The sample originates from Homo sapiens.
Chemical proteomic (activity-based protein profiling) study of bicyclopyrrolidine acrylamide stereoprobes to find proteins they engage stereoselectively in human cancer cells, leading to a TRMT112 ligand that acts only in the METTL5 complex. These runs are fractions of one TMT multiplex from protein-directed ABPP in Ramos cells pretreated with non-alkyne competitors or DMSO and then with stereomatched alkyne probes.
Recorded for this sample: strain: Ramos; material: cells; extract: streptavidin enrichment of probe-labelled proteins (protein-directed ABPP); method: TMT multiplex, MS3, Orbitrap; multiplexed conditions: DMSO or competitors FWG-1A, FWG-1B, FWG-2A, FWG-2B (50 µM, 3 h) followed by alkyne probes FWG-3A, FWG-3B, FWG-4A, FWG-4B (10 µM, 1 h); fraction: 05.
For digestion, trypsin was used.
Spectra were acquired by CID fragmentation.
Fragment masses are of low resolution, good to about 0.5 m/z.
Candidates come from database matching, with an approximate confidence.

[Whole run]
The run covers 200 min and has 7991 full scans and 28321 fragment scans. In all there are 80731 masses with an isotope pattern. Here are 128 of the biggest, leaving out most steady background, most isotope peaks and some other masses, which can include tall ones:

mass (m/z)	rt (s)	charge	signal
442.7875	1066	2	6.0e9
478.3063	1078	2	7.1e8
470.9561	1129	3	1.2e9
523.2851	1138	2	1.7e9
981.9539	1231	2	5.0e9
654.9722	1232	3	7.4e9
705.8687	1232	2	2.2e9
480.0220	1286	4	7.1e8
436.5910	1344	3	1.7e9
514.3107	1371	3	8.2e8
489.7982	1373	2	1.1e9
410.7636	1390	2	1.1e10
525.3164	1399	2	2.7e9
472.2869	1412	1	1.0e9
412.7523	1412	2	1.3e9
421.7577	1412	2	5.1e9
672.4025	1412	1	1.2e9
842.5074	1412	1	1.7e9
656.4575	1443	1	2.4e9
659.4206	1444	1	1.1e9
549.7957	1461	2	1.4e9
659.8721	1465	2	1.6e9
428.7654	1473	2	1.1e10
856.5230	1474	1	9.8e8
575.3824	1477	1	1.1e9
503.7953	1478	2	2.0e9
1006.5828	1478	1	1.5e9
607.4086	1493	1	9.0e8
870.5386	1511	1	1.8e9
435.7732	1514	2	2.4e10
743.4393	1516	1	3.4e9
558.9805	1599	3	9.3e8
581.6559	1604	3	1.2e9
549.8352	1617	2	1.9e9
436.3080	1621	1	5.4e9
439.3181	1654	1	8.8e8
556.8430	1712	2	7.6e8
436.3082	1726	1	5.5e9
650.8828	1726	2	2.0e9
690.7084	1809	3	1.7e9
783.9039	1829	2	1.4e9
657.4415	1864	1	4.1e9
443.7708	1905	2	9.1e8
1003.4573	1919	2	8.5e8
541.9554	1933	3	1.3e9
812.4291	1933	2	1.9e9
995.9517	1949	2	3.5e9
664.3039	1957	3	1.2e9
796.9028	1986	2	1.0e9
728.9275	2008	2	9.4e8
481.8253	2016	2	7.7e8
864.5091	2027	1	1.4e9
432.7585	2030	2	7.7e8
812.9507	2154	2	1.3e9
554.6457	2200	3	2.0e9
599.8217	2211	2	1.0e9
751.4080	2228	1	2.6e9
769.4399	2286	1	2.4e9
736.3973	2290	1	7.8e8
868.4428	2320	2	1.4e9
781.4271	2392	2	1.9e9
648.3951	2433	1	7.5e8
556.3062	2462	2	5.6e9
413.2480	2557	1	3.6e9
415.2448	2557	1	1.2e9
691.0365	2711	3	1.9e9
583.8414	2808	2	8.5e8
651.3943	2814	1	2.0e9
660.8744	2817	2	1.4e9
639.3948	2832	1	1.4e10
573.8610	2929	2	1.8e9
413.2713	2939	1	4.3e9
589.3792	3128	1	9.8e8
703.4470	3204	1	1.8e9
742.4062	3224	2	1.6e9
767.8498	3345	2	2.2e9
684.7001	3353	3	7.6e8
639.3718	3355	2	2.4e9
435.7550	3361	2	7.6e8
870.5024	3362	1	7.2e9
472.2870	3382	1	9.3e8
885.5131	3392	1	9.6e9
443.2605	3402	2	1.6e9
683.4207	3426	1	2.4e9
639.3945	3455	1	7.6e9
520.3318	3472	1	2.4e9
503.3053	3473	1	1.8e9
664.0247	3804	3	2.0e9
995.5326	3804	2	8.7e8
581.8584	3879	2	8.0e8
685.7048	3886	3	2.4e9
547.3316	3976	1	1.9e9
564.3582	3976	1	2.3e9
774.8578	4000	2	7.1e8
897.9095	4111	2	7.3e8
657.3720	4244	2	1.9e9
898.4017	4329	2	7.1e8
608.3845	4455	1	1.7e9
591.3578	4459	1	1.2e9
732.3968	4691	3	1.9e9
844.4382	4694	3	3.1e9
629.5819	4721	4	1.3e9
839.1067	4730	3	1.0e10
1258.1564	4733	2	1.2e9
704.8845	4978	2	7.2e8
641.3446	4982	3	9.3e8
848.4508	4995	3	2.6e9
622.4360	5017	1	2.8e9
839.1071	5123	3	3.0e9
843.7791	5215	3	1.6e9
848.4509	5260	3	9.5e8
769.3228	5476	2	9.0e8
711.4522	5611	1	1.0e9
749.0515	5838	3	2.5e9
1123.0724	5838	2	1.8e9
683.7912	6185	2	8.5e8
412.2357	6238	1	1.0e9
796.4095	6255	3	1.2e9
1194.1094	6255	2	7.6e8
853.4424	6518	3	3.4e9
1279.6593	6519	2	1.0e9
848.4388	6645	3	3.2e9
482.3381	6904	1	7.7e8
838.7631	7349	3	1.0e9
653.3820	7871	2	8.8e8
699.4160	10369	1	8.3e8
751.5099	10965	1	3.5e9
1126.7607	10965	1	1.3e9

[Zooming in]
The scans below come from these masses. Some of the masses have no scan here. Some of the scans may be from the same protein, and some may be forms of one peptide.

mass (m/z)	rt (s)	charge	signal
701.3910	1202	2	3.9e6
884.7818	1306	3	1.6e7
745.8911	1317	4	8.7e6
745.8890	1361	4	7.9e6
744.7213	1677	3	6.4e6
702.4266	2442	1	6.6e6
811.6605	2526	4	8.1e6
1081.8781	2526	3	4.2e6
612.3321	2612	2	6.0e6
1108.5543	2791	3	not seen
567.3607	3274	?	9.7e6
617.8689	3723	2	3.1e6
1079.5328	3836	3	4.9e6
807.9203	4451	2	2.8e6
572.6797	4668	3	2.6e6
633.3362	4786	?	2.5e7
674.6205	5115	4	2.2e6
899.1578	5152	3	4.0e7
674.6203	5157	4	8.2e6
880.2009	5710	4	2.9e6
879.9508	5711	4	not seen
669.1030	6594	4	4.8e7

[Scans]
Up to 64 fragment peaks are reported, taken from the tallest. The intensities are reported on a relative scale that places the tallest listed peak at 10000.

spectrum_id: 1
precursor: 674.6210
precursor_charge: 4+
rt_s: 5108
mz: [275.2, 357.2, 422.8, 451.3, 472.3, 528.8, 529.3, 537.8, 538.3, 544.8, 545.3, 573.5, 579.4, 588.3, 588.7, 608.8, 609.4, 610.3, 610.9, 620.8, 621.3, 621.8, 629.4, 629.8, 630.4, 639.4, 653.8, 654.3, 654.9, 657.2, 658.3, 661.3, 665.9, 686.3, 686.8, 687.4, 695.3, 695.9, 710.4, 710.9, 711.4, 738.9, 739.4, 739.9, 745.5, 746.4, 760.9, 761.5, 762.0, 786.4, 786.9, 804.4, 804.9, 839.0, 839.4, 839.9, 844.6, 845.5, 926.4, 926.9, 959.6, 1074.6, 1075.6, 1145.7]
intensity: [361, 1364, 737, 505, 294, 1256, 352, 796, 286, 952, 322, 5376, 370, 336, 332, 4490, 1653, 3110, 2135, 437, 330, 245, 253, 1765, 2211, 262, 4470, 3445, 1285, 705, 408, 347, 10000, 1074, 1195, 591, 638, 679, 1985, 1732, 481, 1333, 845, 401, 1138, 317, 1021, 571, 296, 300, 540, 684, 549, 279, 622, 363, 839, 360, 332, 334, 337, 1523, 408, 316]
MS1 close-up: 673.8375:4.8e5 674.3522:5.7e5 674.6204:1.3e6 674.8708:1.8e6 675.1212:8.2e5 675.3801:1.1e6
Rank 1: [+304.2071]-LLVDVDESTLSPEEQK[+304.2071]ER, 0.99
Labelled peaks:
| m/z | ion |
|---|---|
| 653.8 | y8++ |
| 610.3 | y7++ |
| 630.4 | b3+ |
| 710.4 | y9++ |
| 629.8 | b9-H2O++ |
| 738.9 | b11++ |
| 745.5 | b4+ |
| 686.3 | b10-H2O++ |
| 760.9 | y10++ |
| 544.8 | b7++ |
| 844.6 | b5+ |
| 804.4 | y11++ |
| 845.5 | b5+ 13C |
| 959.6 | b6+ |
| 926.4 | y13++ |
| 746.4 | b4+ 13C |

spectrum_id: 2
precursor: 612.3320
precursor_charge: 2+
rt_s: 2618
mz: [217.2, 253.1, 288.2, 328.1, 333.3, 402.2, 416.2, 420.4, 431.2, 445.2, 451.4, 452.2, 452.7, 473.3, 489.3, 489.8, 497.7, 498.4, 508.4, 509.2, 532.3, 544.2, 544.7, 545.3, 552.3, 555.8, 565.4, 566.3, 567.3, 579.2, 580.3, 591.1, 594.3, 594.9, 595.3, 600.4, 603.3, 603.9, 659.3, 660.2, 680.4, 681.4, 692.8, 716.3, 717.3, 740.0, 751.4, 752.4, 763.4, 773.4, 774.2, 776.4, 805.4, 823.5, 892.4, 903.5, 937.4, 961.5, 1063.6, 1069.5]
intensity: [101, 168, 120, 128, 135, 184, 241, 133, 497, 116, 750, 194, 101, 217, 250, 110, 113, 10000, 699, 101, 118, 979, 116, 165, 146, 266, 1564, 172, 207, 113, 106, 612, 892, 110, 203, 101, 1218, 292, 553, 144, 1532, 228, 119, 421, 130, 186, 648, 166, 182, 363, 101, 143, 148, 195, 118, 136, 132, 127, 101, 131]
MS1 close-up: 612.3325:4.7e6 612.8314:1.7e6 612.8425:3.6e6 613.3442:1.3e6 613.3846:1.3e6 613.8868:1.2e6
Rank 1: LDPFADGGK[+304.2071], 0.99
Labelled peaks:
| m/z | ion |
|---|---|
| 498.4 | y7++ |
| 565.4 | y3+ |
| 680.4 | y4+ |
| 603.3 | precursor-H2O++ |
| 544.2 | b5+ |
| 451.4 | y1+ |
| 508.4 | y2+ |
| 751.4 | y5+ |
| 659.3 | b6+ |
| 716.3 | b7+ |
| 773.4 | b8+ |
| 555.8 | y8++ |
| 489.3 | y7-H2O++ |
| 681.4 | y4+ 13C |
| 473.3 | b4+ |
| 452.2 | y1+ 13C |
| 566.3 | y3+ 13C |
| 752.4 | y5+ 13C |
| 660.2 | b6+ 13C |
| 717.3 | b7+ 13C |
| 509.2 | y2+ 13C |

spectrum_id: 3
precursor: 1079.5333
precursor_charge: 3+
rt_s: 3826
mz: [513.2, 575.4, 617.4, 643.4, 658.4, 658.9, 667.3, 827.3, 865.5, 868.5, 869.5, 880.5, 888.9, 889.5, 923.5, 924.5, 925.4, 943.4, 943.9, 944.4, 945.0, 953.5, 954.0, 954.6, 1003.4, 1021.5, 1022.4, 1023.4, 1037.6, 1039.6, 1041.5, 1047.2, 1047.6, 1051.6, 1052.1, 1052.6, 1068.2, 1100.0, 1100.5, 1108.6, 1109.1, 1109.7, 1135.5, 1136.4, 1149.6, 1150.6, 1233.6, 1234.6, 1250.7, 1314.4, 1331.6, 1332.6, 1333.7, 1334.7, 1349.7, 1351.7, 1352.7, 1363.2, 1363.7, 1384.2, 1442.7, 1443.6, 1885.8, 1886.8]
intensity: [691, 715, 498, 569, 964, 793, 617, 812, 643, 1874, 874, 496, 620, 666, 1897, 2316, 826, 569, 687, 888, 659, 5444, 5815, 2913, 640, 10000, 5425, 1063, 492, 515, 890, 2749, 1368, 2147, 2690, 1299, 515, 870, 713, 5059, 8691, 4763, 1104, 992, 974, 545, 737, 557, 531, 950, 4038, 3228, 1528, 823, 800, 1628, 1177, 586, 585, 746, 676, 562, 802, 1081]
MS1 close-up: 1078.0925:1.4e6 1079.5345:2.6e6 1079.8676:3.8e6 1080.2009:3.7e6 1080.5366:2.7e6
Rank 1: [+304.2071]-HGGSPQPLATTPLSQEPVNPPSEAS[+79.9663]PTR, 0.85 / [+304.2071]-HGGSPQPLATTPLSQEPVNPPS[+79.9663]EASPTR, 0.05
The fragments leave the site open.
Labelled peaks, taking the likeliest candidate:
| m/z | ion |
|---|---|
| 1021.5 | y9+ |
| 1109.1 | b19++ |
| 954.0 | b16++ |
| 1022.4 | y9+ 13C |
| 1331.6 | y12+ |
| 1332.6 | y12+ 13C |
| 1047.2 | precursor-H3PO4+++ |
| 924.5 | y8+ |
| 1051.6 | b18++ |
| 923.5 | y9-H3PO4+ |
| 868.5 | b6+ |
| 1351.7 | b11+ |
| 1352.7 | b11+ 13C |
| 1135.5 | y10+ |
| 1886.8 | y17+ 13C |
| 1136.4 | y10+ 13C |
| 1149.6 | b9+ |
| 869.5 | b6+ 13C |
| 1100.0 | b19-H2O++ or b19-NH3++ |
| 925.4 | y8+ 13C |
| 827.3 | y7+ |
| 1885.8 | y17+ |
| 1384.2 | b25-H3PO4++ |
| 1233.6 | y12-H3PO4+ |
| 575.4 | b9++ |
| 513.2 | y5-H3PO4+ |
| 943.9 | y17++ |
| 1442.7 | y13-H2O+ |
| 1003.4 | y9-H2O+ |
| 888.9 | b15++ |
| 643.4 | b4+ |
| 1150.6 | b9+ 13C |
| 1250.7 | b10+ |
| 617.4 | y12-H3PO4++ |
| 1037.6 | y10-H3PO4+ |

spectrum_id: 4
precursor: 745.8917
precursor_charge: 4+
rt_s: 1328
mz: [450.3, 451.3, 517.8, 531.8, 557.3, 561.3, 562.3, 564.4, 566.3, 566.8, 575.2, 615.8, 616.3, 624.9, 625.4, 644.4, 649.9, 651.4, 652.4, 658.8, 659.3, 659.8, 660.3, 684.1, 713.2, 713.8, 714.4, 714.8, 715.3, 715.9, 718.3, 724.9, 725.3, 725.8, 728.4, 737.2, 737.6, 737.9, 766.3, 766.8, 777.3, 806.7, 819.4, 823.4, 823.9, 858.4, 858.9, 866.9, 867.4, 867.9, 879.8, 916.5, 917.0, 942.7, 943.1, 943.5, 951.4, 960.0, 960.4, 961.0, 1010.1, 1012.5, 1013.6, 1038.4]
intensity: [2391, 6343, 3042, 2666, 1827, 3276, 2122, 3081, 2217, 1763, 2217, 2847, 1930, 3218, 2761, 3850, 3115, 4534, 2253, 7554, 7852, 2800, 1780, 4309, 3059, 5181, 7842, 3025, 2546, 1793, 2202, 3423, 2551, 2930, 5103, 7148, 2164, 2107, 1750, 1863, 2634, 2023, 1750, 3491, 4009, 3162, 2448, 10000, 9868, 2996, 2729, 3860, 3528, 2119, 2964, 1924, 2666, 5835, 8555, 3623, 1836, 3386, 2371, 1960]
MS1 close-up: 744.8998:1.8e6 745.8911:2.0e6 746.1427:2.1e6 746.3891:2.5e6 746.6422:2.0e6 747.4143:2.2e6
Rank 1: AGK[+304.2071]EESGVSVSNSQPTNESHSIK[+304.2071], 0.99
Labelled peaks:
| m/z | ion |
|---|---|
| 866.9 | y13++ |
| 960.4 | y15++ |
| 451.3 | y1+ |
| 651.4 | y3+ |
| 916.5 | y14++ |
| 823.4 | y12++ |
| 561.3 | b3+ |
| 624.9 | b10++ |
| 564.4 | y2+ |
| 531.8 | b8++ |
| 725.3 | b12++ |
| 652.4 | y3+ 13C |
| 575.2 | b9++ |
| 766.8 | y11++ |
| 819.4 | b5+ |

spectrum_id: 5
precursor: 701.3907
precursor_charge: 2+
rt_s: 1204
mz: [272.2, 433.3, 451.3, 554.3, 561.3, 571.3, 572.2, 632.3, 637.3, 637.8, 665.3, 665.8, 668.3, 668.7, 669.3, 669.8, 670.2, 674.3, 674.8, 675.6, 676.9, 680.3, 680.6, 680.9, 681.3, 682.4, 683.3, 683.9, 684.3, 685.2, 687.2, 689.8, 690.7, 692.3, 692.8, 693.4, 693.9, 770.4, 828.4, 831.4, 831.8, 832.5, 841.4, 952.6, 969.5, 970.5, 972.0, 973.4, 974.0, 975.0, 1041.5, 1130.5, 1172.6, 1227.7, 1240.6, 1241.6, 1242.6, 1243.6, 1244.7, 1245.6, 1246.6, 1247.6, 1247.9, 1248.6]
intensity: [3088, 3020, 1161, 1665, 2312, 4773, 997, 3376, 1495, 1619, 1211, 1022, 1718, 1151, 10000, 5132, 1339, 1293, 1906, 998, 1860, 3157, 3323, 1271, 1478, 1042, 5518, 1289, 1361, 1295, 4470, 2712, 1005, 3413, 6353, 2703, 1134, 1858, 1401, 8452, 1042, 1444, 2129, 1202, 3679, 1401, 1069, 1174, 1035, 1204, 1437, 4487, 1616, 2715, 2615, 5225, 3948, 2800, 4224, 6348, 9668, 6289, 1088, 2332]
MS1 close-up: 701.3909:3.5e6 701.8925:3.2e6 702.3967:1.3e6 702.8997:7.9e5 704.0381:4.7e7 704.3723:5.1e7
Rank 1: [+304.2071]-QQAAQPLGER, 0.99
Labelled peaks:
| m/z | ion |
|---|---|
| 831.4 | b5+ |
| 692.8 | precursor-H2O++ |
| 571.3 | y5+ |
| 969.5 | y9+ |
| 632.3 | b3+ |
| 433.3 | b1+ |
| 1227.7 | b9+ |
| 561.3 | b2+ |
| 841.4 | y8+ |
| 770.4 | y7+ |
| 554.3 | y5-NH3+ |
| 1041.5 | b7+ |
| 970.5 | y9+ 13C |
| 572.2 | y5+ 13C |

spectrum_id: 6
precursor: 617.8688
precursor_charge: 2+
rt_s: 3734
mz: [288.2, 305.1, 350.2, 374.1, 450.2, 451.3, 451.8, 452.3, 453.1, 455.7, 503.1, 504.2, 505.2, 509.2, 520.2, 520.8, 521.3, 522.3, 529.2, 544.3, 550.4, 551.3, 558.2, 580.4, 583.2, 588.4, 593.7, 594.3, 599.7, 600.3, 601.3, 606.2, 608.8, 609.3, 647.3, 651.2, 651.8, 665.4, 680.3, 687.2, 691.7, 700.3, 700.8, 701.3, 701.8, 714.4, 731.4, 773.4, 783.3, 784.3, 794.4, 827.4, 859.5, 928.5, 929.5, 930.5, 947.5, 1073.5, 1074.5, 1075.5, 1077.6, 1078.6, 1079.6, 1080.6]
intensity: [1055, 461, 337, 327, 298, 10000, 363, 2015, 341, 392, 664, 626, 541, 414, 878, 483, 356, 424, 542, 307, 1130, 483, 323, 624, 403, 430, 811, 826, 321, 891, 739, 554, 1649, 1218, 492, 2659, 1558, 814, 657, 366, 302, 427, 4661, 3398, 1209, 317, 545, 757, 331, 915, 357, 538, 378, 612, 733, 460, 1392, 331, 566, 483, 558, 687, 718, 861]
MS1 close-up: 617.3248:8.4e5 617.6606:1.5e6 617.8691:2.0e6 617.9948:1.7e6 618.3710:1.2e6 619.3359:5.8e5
Rank 1: [+304.2071]-AEIISEIR, 0.90
Labelled peaks:
| m/z | ion |
|---|---|
| 608.8 | precursor-H2O++ |
| 947.5 | b6+ |
| 288.2 | y2+ |
| 600.3 | b3-H2O+ or y5-NH3+ |
| 929.5 | b6-H2O+ |
| 731.4 | b4+ |
| 930.5 | b6-H2O+ 13C |
| 859.5 | y7+ |

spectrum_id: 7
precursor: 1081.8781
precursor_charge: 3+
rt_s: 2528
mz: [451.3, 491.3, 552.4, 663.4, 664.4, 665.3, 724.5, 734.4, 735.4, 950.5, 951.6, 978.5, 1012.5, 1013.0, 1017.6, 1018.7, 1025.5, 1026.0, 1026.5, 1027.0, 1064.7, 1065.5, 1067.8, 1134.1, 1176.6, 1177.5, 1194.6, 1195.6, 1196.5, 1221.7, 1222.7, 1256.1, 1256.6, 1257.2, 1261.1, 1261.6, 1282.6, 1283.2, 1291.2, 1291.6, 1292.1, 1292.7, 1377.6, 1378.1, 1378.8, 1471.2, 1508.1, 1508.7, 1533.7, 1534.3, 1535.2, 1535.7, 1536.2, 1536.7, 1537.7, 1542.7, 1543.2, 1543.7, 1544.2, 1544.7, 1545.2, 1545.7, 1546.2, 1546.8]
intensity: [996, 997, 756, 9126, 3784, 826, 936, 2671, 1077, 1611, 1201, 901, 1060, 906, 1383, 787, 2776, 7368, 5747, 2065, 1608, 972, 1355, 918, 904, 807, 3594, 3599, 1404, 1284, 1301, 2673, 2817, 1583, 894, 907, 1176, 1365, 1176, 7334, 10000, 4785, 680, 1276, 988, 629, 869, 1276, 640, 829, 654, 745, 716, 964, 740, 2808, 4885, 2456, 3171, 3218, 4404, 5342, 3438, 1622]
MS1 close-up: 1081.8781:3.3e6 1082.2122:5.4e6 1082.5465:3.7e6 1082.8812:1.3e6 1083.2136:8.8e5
Rank 1: [+304.2071]-GEGDAPFSEPGTTSTQRPSSPETATK[+304.2071], 0.99
Labelled peaks:
| m/z | ion |
|---|---|
| 663.4 | b4+ |
| 1026.0 | y17++ |
| 1291.6 | b10+ |
| 664.4 | b4+ 13C |
| 1194.6 | b9+ |
| 1256.1 | y21++ |
| 734.4 | b5+ |
| 950.5 | y6+ |
| 1221.7 | y9+ |
| 951.6 | y6+ 13C |
| 1291.2 | y22++ |
| 735.4 | b5+ 13C |
| 491.3 | b2+ |
| 451.3 | y1+ |
| 724.5 | y4+ |
| 1176.6 | b9-H2O+ |
| 978.5 | b7+ |
| 1177.5 | b9-H2O+ 13C |
| 552.4 | y2+ |

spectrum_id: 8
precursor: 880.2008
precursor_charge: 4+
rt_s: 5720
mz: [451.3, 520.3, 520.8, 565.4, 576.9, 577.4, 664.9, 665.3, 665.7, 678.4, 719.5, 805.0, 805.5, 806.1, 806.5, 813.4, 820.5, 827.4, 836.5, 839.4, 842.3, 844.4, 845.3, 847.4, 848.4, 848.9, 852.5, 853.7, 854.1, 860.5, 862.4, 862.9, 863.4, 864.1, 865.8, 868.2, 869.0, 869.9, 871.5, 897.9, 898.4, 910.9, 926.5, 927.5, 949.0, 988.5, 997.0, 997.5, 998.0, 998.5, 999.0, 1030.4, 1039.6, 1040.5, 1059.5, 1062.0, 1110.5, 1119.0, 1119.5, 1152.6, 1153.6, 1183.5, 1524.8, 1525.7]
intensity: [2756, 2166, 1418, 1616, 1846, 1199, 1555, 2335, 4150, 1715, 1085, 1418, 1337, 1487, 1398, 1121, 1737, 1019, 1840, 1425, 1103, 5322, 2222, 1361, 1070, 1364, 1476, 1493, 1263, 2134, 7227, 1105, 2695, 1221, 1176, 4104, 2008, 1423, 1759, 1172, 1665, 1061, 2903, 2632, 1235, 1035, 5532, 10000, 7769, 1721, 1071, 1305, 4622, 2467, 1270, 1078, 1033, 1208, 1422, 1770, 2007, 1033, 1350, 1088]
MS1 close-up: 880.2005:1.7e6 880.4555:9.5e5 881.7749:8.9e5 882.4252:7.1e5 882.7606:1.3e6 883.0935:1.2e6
Rank 1: [+304.2071]-YEDTLLLEDQPTGENEM[+15.9949]VIMRPGNK[+304.2071] via the M+1 peak, 0.60 / [+304.2071]-YEDTLLLEDQPTGEN[+0.9840]EM[+15.9949]VIMRPGNK[+304.2071], 0.25 / [+304.2071]-YEDTLLLEDQPTGENEMVIM[+15.9949]RPGNK[+304.2071] via the M+1 peak, 0.10
Labelled peaks, taking the likeliest candidate:
| m/z | ion |
|---|---|
| 997.5 | y15++ |
| 862.4 | b12++ |
| 1039.6 | b6+ |
| 926.5 | b5+ |
| 451.3 | y1+ |
| 1040.5 | b6+ 13C |
| 665.3 | y15+++ |
| 1152.6 | b7+ |
| 565.4 | y2+ |
| 1119.5 | y7+ |
| 805.0 | y11++ |
| 1524.8 | b10+ or b24-H2O++ |
| 949.0 | y14++ |
| 1119.0 | y17++ |
| 897.9 | y13++ |
| 813.4 | b4+ |
| 719.5 | y4+ |
| 1183.5 | y18++ |

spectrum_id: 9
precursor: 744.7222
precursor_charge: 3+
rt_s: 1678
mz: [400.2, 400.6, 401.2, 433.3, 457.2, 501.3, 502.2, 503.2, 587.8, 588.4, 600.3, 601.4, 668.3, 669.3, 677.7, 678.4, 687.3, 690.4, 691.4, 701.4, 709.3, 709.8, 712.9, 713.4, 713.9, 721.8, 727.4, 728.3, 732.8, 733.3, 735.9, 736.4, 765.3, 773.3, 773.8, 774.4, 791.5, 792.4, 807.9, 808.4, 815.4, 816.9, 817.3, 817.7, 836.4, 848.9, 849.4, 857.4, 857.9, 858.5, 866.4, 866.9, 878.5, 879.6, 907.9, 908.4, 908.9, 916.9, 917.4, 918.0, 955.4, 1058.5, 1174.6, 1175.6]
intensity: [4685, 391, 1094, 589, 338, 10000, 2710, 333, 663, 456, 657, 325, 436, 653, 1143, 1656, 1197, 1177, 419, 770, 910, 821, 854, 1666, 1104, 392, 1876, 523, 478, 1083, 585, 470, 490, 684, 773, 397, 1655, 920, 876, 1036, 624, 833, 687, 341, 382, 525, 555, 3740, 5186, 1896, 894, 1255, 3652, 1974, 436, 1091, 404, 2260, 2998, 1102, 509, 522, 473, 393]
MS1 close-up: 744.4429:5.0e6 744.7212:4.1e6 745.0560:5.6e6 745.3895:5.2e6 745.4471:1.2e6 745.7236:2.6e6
Rank 1: [+304.2071]-QGSITSPQANEQSVTPQR, 0.99
Labelled peaks:
| m/z | ion |
|---|---|
| 501.3 | y4+ |
| 857.9 | b14-H2O++ |
| 400.2 | y3+ |
| 878.5 | b6+ |
| 917.4 | b15++ |
| 502.2 | y4+ 13C |
| 879.6 | b6+ 13C |
| 791.5 | b5+ |
| 866.9 | b14++ |
| 687.3 | y6+ |
| 690.4 | b4+ |
| 677.7 | y12++ |
| 792.4 | b5+ 13C |
| 709.3 | b11++ |
| 807.9 | b13-H2O++ |
| 816.9 | b13++ |
| 587.8 | b9++ |
| 600.3 | y5+ |
| 815.4 | y7+ |
| 433.3 | b1+ |
| 1058.5 | y9+ |
| 1174.6 | b9+ |
| 691.4 | b4+ 13C |
| 1175.6 | b9+ 13C |
| 601.4 | y5+ 13C |

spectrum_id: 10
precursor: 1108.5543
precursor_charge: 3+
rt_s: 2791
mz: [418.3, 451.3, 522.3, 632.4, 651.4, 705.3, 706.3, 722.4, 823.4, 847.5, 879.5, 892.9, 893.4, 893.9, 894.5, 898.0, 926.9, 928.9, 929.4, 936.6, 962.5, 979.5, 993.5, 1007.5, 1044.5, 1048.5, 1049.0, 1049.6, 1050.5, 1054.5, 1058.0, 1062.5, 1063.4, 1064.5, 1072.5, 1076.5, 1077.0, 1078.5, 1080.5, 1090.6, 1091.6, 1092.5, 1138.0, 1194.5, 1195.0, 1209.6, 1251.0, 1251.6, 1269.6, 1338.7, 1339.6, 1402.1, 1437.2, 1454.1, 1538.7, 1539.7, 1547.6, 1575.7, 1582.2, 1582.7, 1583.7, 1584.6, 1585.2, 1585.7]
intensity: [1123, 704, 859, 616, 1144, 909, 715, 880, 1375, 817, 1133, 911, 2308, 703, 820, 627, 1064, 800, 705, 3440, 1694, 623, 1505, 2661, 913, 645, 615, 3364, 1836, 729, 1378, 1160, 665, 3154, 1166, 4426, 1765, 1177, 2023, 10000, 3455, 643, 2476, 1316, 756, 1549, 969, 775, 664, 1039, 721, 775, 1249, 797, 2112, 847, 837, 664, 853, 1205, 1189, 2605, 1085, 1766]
Rank 1: [+304.2071]-LSTSQDAAC[+57.0215]K[+304.2071]DAEEC[+57.0215]PETAEAK[+304.2071], 0.99
Labelled peaks:
| m/z | ion |
|---|---|
| 936.6 | b6+ |
| 1049.6 | y7+ |
| 1007.5 | b7+ |
| 1138.0 | b15++ |
| 893.4 | b11++ |
| 1538.7 | y11+ |
| 1050.5 | y7+ 13C |
| 1209.6 | y8+ |
| 993.5 | b13++ |
| 1058.0 | b14++ |
| 823.4 | y5+ |
| 1194.5 | y16++ |
| 1437.2 | b21++ |
| 1078.5 | b8+ |
| 651.4 | y3+ |
| 418.3 | b1+ |
| 1338.7 | y9+ |
| 1251.0 | b17++ |
| 705.3 | y4-NH3+ |
| 722.4 | y4+ |
| 522.3 | y2+ |
| 1539.7 | y11+ 13C |
| 928.9 | b12++ |
| 1339.6 | y9+ 13C |
| 451.3 | y1+ |
| 979.5 | a7+ |
| 1049.0 | b14-H2O++ |

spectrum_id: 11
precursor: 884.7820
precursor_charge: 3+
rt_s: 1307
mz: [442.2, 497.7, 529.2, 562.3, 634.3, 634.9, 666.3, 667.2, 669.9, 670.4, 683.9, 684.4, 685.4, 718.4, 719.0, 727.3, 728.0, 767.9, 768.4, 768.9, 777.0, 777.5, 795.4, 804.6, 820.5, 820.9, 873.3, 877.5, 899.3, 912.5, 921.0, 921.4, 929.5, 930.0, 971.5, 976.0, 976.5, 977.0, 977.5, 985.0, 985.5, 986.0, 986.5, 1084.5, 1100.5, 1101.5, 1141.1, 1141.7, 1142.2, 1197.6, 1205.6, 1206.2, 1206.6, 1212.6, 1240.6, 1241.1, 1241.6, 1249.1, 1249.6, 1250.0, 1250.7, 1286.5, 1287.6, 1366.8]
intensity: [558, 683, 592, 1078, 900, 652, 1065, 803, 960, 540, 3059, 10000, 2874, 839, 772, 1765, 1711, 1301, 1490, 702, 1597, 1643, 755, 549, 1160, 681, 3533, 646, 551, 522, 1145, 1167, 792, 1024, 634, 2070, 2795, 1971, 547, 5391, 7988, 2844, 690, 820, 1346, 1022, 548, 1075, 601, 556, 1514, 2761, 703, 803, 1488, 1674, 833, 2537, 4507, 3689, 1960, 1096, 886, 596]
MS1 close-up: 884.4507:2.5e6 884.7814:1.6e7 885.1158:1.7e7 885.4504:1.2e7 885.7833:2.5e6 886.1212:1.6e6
Rank 1: [+304.2071]-AGK[+304.2071]EESGVSVSNSQPTNESH, 0.99
Labelled peaks:
| m/z | ion |
|---|---|
| 684.4 | y6+ |
| 985.5 | b14++ |
| 683.9 | b8++ |
| 685.4 | y6+ 13C |
| 1249.1 | b19++ |
| 976.0 | b14-H2O++ |
| 727.3 | b9++ |
| 777.0 | b10++ |
| 1205.6 | b18++ |
| 1100.5 | y10+ |
| 921.4 | b13++ |
| 820.5 | b11++ |
| 1286.5 | y12+ |
| 562.3 | b5++ |
| 666.3 | y6-H2O+ |
| 1101.5 | y10+ 13C |
| 634.3 | b7++ |
| 1287.6 | y12+ 13C |
| 1084.5 | b16++ |
| 795.4 | y7-NH3+ |
| 497.7 | b4++ |
| 877.5 | b12++ |
| 1366.8 | b8+ |
| 899.3 | y8+ |
| 1141.1 | b17++ |

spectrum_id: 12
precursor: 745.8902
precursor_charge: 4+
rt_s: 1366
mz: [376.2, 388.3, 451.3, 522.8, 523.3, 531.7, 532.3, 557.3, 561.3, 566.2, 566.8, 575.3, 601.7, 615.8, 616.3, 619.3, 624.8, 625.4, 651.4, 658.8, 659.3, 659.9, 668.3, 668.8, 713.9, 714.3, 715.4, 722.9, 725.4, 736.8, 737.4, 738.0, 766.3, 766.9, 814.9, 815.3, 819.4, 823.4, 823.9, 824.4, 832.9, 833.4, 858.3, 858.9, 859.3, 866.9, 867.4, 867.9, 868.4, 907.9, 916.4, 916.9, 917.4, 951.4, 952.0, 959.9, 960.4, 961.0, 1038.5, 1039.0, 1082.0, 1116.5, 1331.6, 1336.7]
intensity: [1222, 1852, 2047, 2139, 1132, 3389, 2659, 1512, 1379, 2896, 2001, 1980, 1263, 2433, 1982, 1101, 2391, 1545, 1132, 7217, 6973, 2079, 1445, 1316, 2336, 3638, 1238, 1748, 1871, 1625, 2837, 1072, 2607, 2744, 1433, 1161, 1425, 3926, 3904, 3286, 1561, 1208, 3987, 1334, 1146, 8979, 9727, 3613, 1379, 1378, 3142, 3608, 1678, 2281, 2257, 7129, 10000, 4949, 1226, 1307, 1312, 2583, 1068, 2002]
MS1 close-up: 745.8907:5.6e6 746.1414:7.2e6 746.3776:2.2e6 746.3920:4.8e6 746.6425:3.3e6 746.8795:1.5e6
The same precursor as scan 4. Recurring here: that scan's b12++, y1+, y3+, y11++, y12++, y13++, y14++ and y15++.
Rank 1: AGK[+304.2071]EESGVSVSNSQPTNESHSIK[+304.2071], 0.99
Labelled peaks:
| m/z | ion |
|---|---|
| 960.4 | y15++ |
| 867.4 | y13++ |
| 658.8 | y9++ |
| 823.4 | y12++ |
| 916.9 | y14++ |
| 531.7 | b8++ |
| 766.9 | y11++ |
| 624.8 | b10++ |
| 451.3 | y1+ |
| 575.3 | b9++ |
| 725.4 | b12++ |
| 722.9 | y10++ |
| 832.9 | b14++ |
| 668.3 | b11++ |
| 819.4 | b5+ |
| 561.3 | b3+ |
| 1082.0 | y18++ |
| 1038.5 | y17++ |
| 651.4 | y3+ |

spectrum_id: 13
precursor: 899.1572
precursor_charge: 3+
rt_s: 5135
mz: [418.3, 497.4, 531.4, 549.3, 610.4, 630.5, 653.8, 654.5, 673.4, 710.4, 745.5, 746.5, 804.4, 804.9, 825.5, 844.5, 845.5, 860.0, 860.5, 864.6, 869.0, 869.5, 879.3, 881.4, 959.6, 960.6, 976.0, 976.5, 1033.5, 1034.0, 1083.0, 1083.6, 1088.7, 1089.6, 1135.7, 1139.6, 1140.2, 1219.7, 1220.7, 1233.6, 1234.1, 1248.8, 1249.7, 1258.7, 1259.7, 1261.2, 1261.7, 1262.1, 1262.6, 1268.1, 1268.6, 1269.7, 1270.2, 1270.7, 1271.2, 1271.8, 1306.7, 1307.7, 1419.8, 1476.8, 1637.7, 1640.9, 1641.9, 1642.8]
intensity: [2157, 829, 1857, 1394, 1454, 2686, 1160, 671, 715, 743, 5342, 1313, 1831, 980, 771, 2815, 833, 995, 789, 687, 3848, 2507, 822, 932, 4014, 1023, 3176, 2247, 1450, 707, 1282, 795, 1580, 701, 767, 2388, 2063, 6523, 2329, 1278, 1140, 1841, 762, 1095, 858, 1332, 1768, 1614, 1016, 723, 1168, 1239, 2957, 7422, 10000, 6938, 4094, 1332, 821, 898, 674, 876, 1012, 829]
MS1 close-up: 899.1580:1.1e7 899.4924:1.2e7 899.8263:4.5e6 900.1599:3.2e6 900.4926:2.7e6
The same neutral mass as scan 1, in a different charge state and at about the same time. The peaks in common include that scan's b3+, b4+, b5+, b6+, y7++, y8++, y9++ and y11++.
Rank 1: [+304.2071]-LLVDVDESTLSPEEQK[+304.2071]ER, 0.99
Labelled peaks:
| m/z | ion |
|---|---|
| 1219.7 | y7+ |
| 745.5 | b4+ |
| 1306.7 | y8+ |
| 959.6 | b6+ |
| 869.0 | y12++ |
| 976.0 | y14++ |
| 844.5 | b5+ |
| 630.5 | b3+ |
| 1139.6 | y17++ |
| 1220.7 | y7+ 13C |
| 418.3 | b1+ |
| 531.4 | b2+ |
| 804.4 | y11++ |
| 1261.7 | b17++ |
| 1088.7 | b7+ |
| 610.4 | y7++ |
| 1033.5 | y15++ |
| 1307.7 | y8+ 13C |
| 746.5 | b4+ 13C |
| 1083.0 | y16++ |
| 653.8 | y8++ |
| 1258.7 | b9-H2O+ |
| 960.6 | b6+ 13C |
| 860.0 | y12-H2O++ |
| 1476.8 | b11+ |
| 1259.7 | b9-H2O+ 13C |
| 845.5 | b5+ 13C |
| 497.4 | y5++ |
| 1419.8 | y9+ |
| 710.4 | y9++ |
| 1089.6 | b7+ 13C |
| 864.6 | y4+ |

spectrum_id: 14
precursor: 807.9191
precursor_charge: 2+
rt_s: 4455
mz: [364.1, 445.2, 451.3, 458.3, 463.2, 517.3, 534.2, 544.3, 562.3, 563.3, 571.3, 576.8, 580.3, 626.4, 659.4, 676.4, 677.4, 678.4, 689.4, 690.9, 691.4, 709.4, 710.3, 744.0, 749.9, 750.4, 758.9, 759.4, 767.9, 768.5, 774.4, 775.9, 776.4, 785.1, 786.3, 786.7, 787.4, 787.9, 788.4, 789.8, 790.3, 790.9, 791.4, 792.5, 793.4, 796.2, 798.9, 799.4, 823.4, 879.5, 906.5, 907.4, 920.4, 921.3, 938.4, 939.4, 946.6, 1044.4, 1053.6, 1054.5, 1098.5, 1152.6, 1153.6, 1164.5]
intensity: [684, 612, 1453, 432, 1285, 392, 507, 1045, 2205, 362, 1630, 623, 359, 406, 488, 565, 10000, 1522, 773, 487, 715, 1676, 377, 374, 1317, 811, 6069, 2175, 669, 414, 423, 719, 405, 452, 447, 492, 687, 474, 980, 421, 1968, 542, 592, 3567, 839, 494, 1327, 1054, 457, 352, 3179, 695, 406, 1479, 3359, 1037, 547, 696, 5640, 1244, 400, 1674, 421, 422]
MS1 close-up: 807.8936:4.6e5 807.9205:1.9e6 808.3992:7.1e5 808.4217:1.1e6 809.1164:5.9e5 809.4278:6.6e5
Rank 1: SFEVVFNDPEK[+304.2071], 0.99
Labelled peaks:
| m/z | ion |
|---|---|
| 677.4 | y3+ |
| 1053.6 | y6+ |
| 792.5 | y4+ |
| 938.4 | b8+ |
| 906.5 | y5+ |
| 562.3 | b5+ |
| 709.4 | b6+ |
| 1152.6 | y7+ |
| 678.4 | y3+ 13C |
| 921.3 | b8-NH3+ |
| 451.3 | y1+ |
| 798.9 | precursor-H2O++ |
| 463.2 | b4+ |
| 1054.5 | y6+ 13C |
| 544.3 | b5-H2O+ |
| 939.4 | b8+ 13C |
| 793.4 | y4+ 13C |
| 691.4 | b6-H2O+ |
| 907.4 | y5+ 13C |
| 364.1 | b3+ |
| 576.8 | y7++ |
| 445.2 | b4-H2O+ |
| 659.4 | y3-H2O+ |
| 690.9 | y9++ |
| 823.4 | b7+ |
| 774.4 | y4-H2O+ |
| 1164.5 | b10+ |
| 1153.6 | y7+ 13C |
| 626.4 | y8++ |
| 920.4 | b8-H2O+ |
| 710.3 | b6+ 13C |
| 580.3 | y2+ |

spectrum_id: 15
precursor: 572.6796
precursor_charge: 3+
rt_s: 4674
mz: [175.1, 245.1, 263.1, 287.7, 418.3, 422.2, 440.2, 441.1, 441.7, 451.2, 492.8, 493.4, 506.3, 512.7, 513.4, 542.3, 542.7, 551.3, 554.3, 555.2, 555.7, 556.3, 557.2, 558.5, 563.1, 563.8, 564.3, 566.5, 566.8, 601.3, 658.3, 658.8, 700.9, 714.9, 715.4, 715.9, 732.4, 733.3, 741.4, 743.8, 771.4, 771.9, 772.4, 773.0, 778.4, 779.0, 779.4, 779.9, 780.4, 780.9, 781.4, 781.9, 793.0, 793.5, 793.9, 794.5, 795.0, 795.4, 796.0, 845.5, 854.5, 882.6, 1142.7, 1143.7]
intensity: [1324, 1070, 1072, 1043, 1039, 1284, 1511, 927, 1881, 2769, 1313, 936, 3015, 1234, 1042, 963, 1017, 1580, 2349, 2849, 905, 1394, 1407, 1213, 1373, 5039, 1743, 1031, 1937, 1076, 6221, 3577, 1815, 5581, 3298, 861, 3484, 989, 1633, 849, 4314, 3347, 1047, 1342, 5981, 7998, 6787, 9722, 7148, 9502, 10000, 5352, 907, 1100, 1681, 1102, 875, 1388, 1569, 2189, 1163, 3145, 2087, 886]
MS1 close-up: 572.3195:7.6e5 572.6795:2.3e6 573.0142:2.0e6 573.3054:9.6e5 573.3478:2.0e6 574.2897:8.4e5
Rank 1: [+304.2071]-IRPSILGC[+57.0215]NILR, 0.99
Labelled peaks:
| m/z | ion |
|---|---|
| 658.3 | b9++ |
| 714.9 | b10++ |
| 771.4 | b11++ |
| 732.4 | y6+ |
| 845.5 | y7+ |
| 1142.7 | y10+ |
| 566.8 | precursor-H2O+++ |
| 175.1 | y1+ |
| 492.8 | b6++ |
| 854.5 | b5-NH3+ |
| 601.3 | b8++ |
| 287.7 | b2++ |
| 418.3 | b1+ |
| 733.3 | y6+ 13C |
| 1143.7 | y10+ 13C |

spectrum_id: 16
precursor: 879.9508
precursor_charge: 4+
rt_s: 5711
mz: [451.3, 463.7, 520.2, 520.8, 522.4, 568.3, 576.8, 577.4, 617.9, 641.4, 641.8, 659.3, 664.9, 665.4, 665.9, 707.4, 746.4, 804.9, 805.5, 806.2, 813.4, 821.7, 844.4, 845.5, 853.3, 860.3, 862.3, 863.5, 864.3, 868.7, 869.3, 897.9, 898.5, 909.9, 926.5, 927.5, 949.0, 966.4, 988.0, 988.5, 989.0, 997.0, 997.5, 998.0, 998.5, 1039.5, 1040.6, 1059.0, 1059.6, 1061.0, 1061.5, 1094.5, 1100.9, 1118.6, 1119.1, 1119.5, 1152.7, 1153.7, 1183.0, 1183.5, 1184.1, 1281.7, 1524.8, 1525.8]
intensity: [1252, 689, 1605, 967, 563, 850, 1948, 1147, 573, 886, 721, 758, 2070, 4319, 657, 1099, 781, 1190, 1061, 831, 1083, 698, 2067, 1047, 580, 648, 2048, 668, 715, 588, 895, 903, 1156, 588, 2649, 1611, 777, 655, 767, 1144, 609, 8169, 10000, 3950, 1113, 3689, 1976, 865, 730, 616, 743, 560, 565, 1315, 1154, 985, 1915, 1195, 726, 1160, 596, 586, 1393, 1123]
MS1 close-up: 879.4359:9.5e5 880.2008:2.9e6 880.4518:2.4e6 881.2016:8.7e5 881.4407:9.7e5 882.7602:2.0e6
Rank 1: [+304.2071]-YEDTLLLEDQPTGENEMVIM[+15.9949]RPGNK[+304.2071], 0.80 / [+304.2071]-YEDTLLLEDQPTGENEM[+15.9949]VIMRPGNK[+304.2071], 0.15
The fragments leave the site open.
Labelled peaks, taking the likeliest candidate:
| m/z | ion |
|---|---|
| 997.5 | y15++ |
| 665.4 | y15+++ |
| 1039.5 | b6+ |
| 926.5 | b5+ |
| 862.3 | b12++ |
| 1040.6 | b6+ 13C |
| 576.8 | b7++ |
| 1152.7 | b7+ |
| 927.5 | b5+ 13C |
| 520.2 | b6++ |
| 1524.8 | b10+ |
| 1118.6 | y17++ |
| 451.3 | y1+ |
| 1153.7 | b7+ 13C |
| 804.9 | y11++ |
| 1183.5 | y18++ |
| 1525.8 | b10+ 13C |
| 813.4 | b4+ |
| 897.9 | y13++ |
| 869.3 | y12++ |
| 641.4 | b8++ |
| 988.0 | y15-H2O++ |
| 1061.0 | y16++ |
| 1281.7 | b8+ |
| 617.9 | y8++ |

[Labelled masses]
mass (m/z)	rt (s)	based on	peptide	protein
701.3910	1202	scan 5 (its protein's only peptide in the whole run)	[+304.2071]-QQAAQPLGER	PCYT2 (rests on one peptide)
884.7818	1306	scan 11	[+304.2071]-AGK[+304.2071]EESGVSVSNSQPTNESH	SLC29A1
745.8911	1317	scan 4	AGK[+304.2071]EESGVSVSNSQPTNESHSIK[+304.2071]	SLC29A1
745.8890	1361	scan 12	AGK[+304.2071]EESGVSVSNSQPTNESHSIK[+304.2071]	SLC29A1
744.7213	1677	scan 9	[+304.2071]-QGSITSPQANEQSVTPQR	SRRM2
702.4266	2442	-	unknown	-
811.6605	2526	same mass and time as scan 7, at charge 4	[+304.2071]-GEGDAPFSEPGTTSTQRPSSPETATK[+304.2071]	SRRM2
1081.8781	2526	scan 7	[+304.2071]-GEGDAPFSEPGTTSTQRPSSPETATK[+304.2071]	SRRM2
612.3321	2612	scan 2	LDPFADGGK[+304.2071]	SF3B1
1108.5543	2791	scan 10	[+304.2071]-LSTSQDAAC[+57.0215]K[+304.2071]DAEEC[+57.0215]PETAEAK[+304.2071]	PPP6R3
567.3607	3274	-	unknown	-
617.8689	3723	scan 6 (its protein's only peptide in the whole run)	[+304.2071]-AEIISEIR	OAS3 (rests on one peptide)
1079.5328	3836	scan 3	[+304.2071]-HGGSPQPLATTPLSQEPVNPPSEAS[+79.9663]PTR (site uncertain)	SRRM2
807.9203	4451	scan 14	SFEVVFNDPEK[+304.2071]	TXNIP
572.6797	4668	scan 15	[+304.2071]-IRPSILGC[+57.0215]NILR	TXNIP
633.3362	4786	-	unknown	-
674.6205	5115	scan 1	[+304.2071]-LLVDVDESTLSPEEQK[+304.2071]ER	SF3B1
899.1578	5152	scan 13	[+304.2071]-LLVDVDESTLSPEEQK[+304.2071]ER	SF3B1
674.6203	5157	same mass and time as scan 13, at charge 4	[+304.2071]-LLVDVDESTLSPEEQK[+304.2071]ER	SF3B1
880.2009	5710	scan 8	[+304.2071]-YEDTLLLEDQPTGENEM[+15.9949]VIMRPGNK[+304.2071] via the M+1 peak (modification uncertain)	TXNIP
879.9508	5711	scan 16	[+304.2071]-YEDTLLLEDQPTGENEMVIM[+15.9949]RPGNK[+304.2071] (site uncertain)	TXNIP
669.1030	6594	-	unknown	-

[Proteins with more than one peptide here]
- Scans 1, 2 and 13: 2 peptides of Splicing factor 3B subunit 1 (SF3B1, O75533). These scans cover residues 133-141 and 478-495 of its 1304 residues.
- Scans 3, 7 and 9: 3 peptides of Serine/arginine repetitive matrix protein 2 (SRRM2, Q9UQ35). These scans cover residues 304-329, 374-401 and 852-869 of its 2752 residues.
- Scans 4, 11 and 12: 2 peptides of Equilibrative nucleoside transporter 1 (SLC29A1, Q99808). These scans cover residues 261-283 of its 456 residues.
- Scans 8, 14, 15 and 16: 3 peptides of Thioredoxin-interacting protein (TXNIP, Q9H3M7). These scans cover residues 9-19, 72-96 and 260-271 of its 391 residues.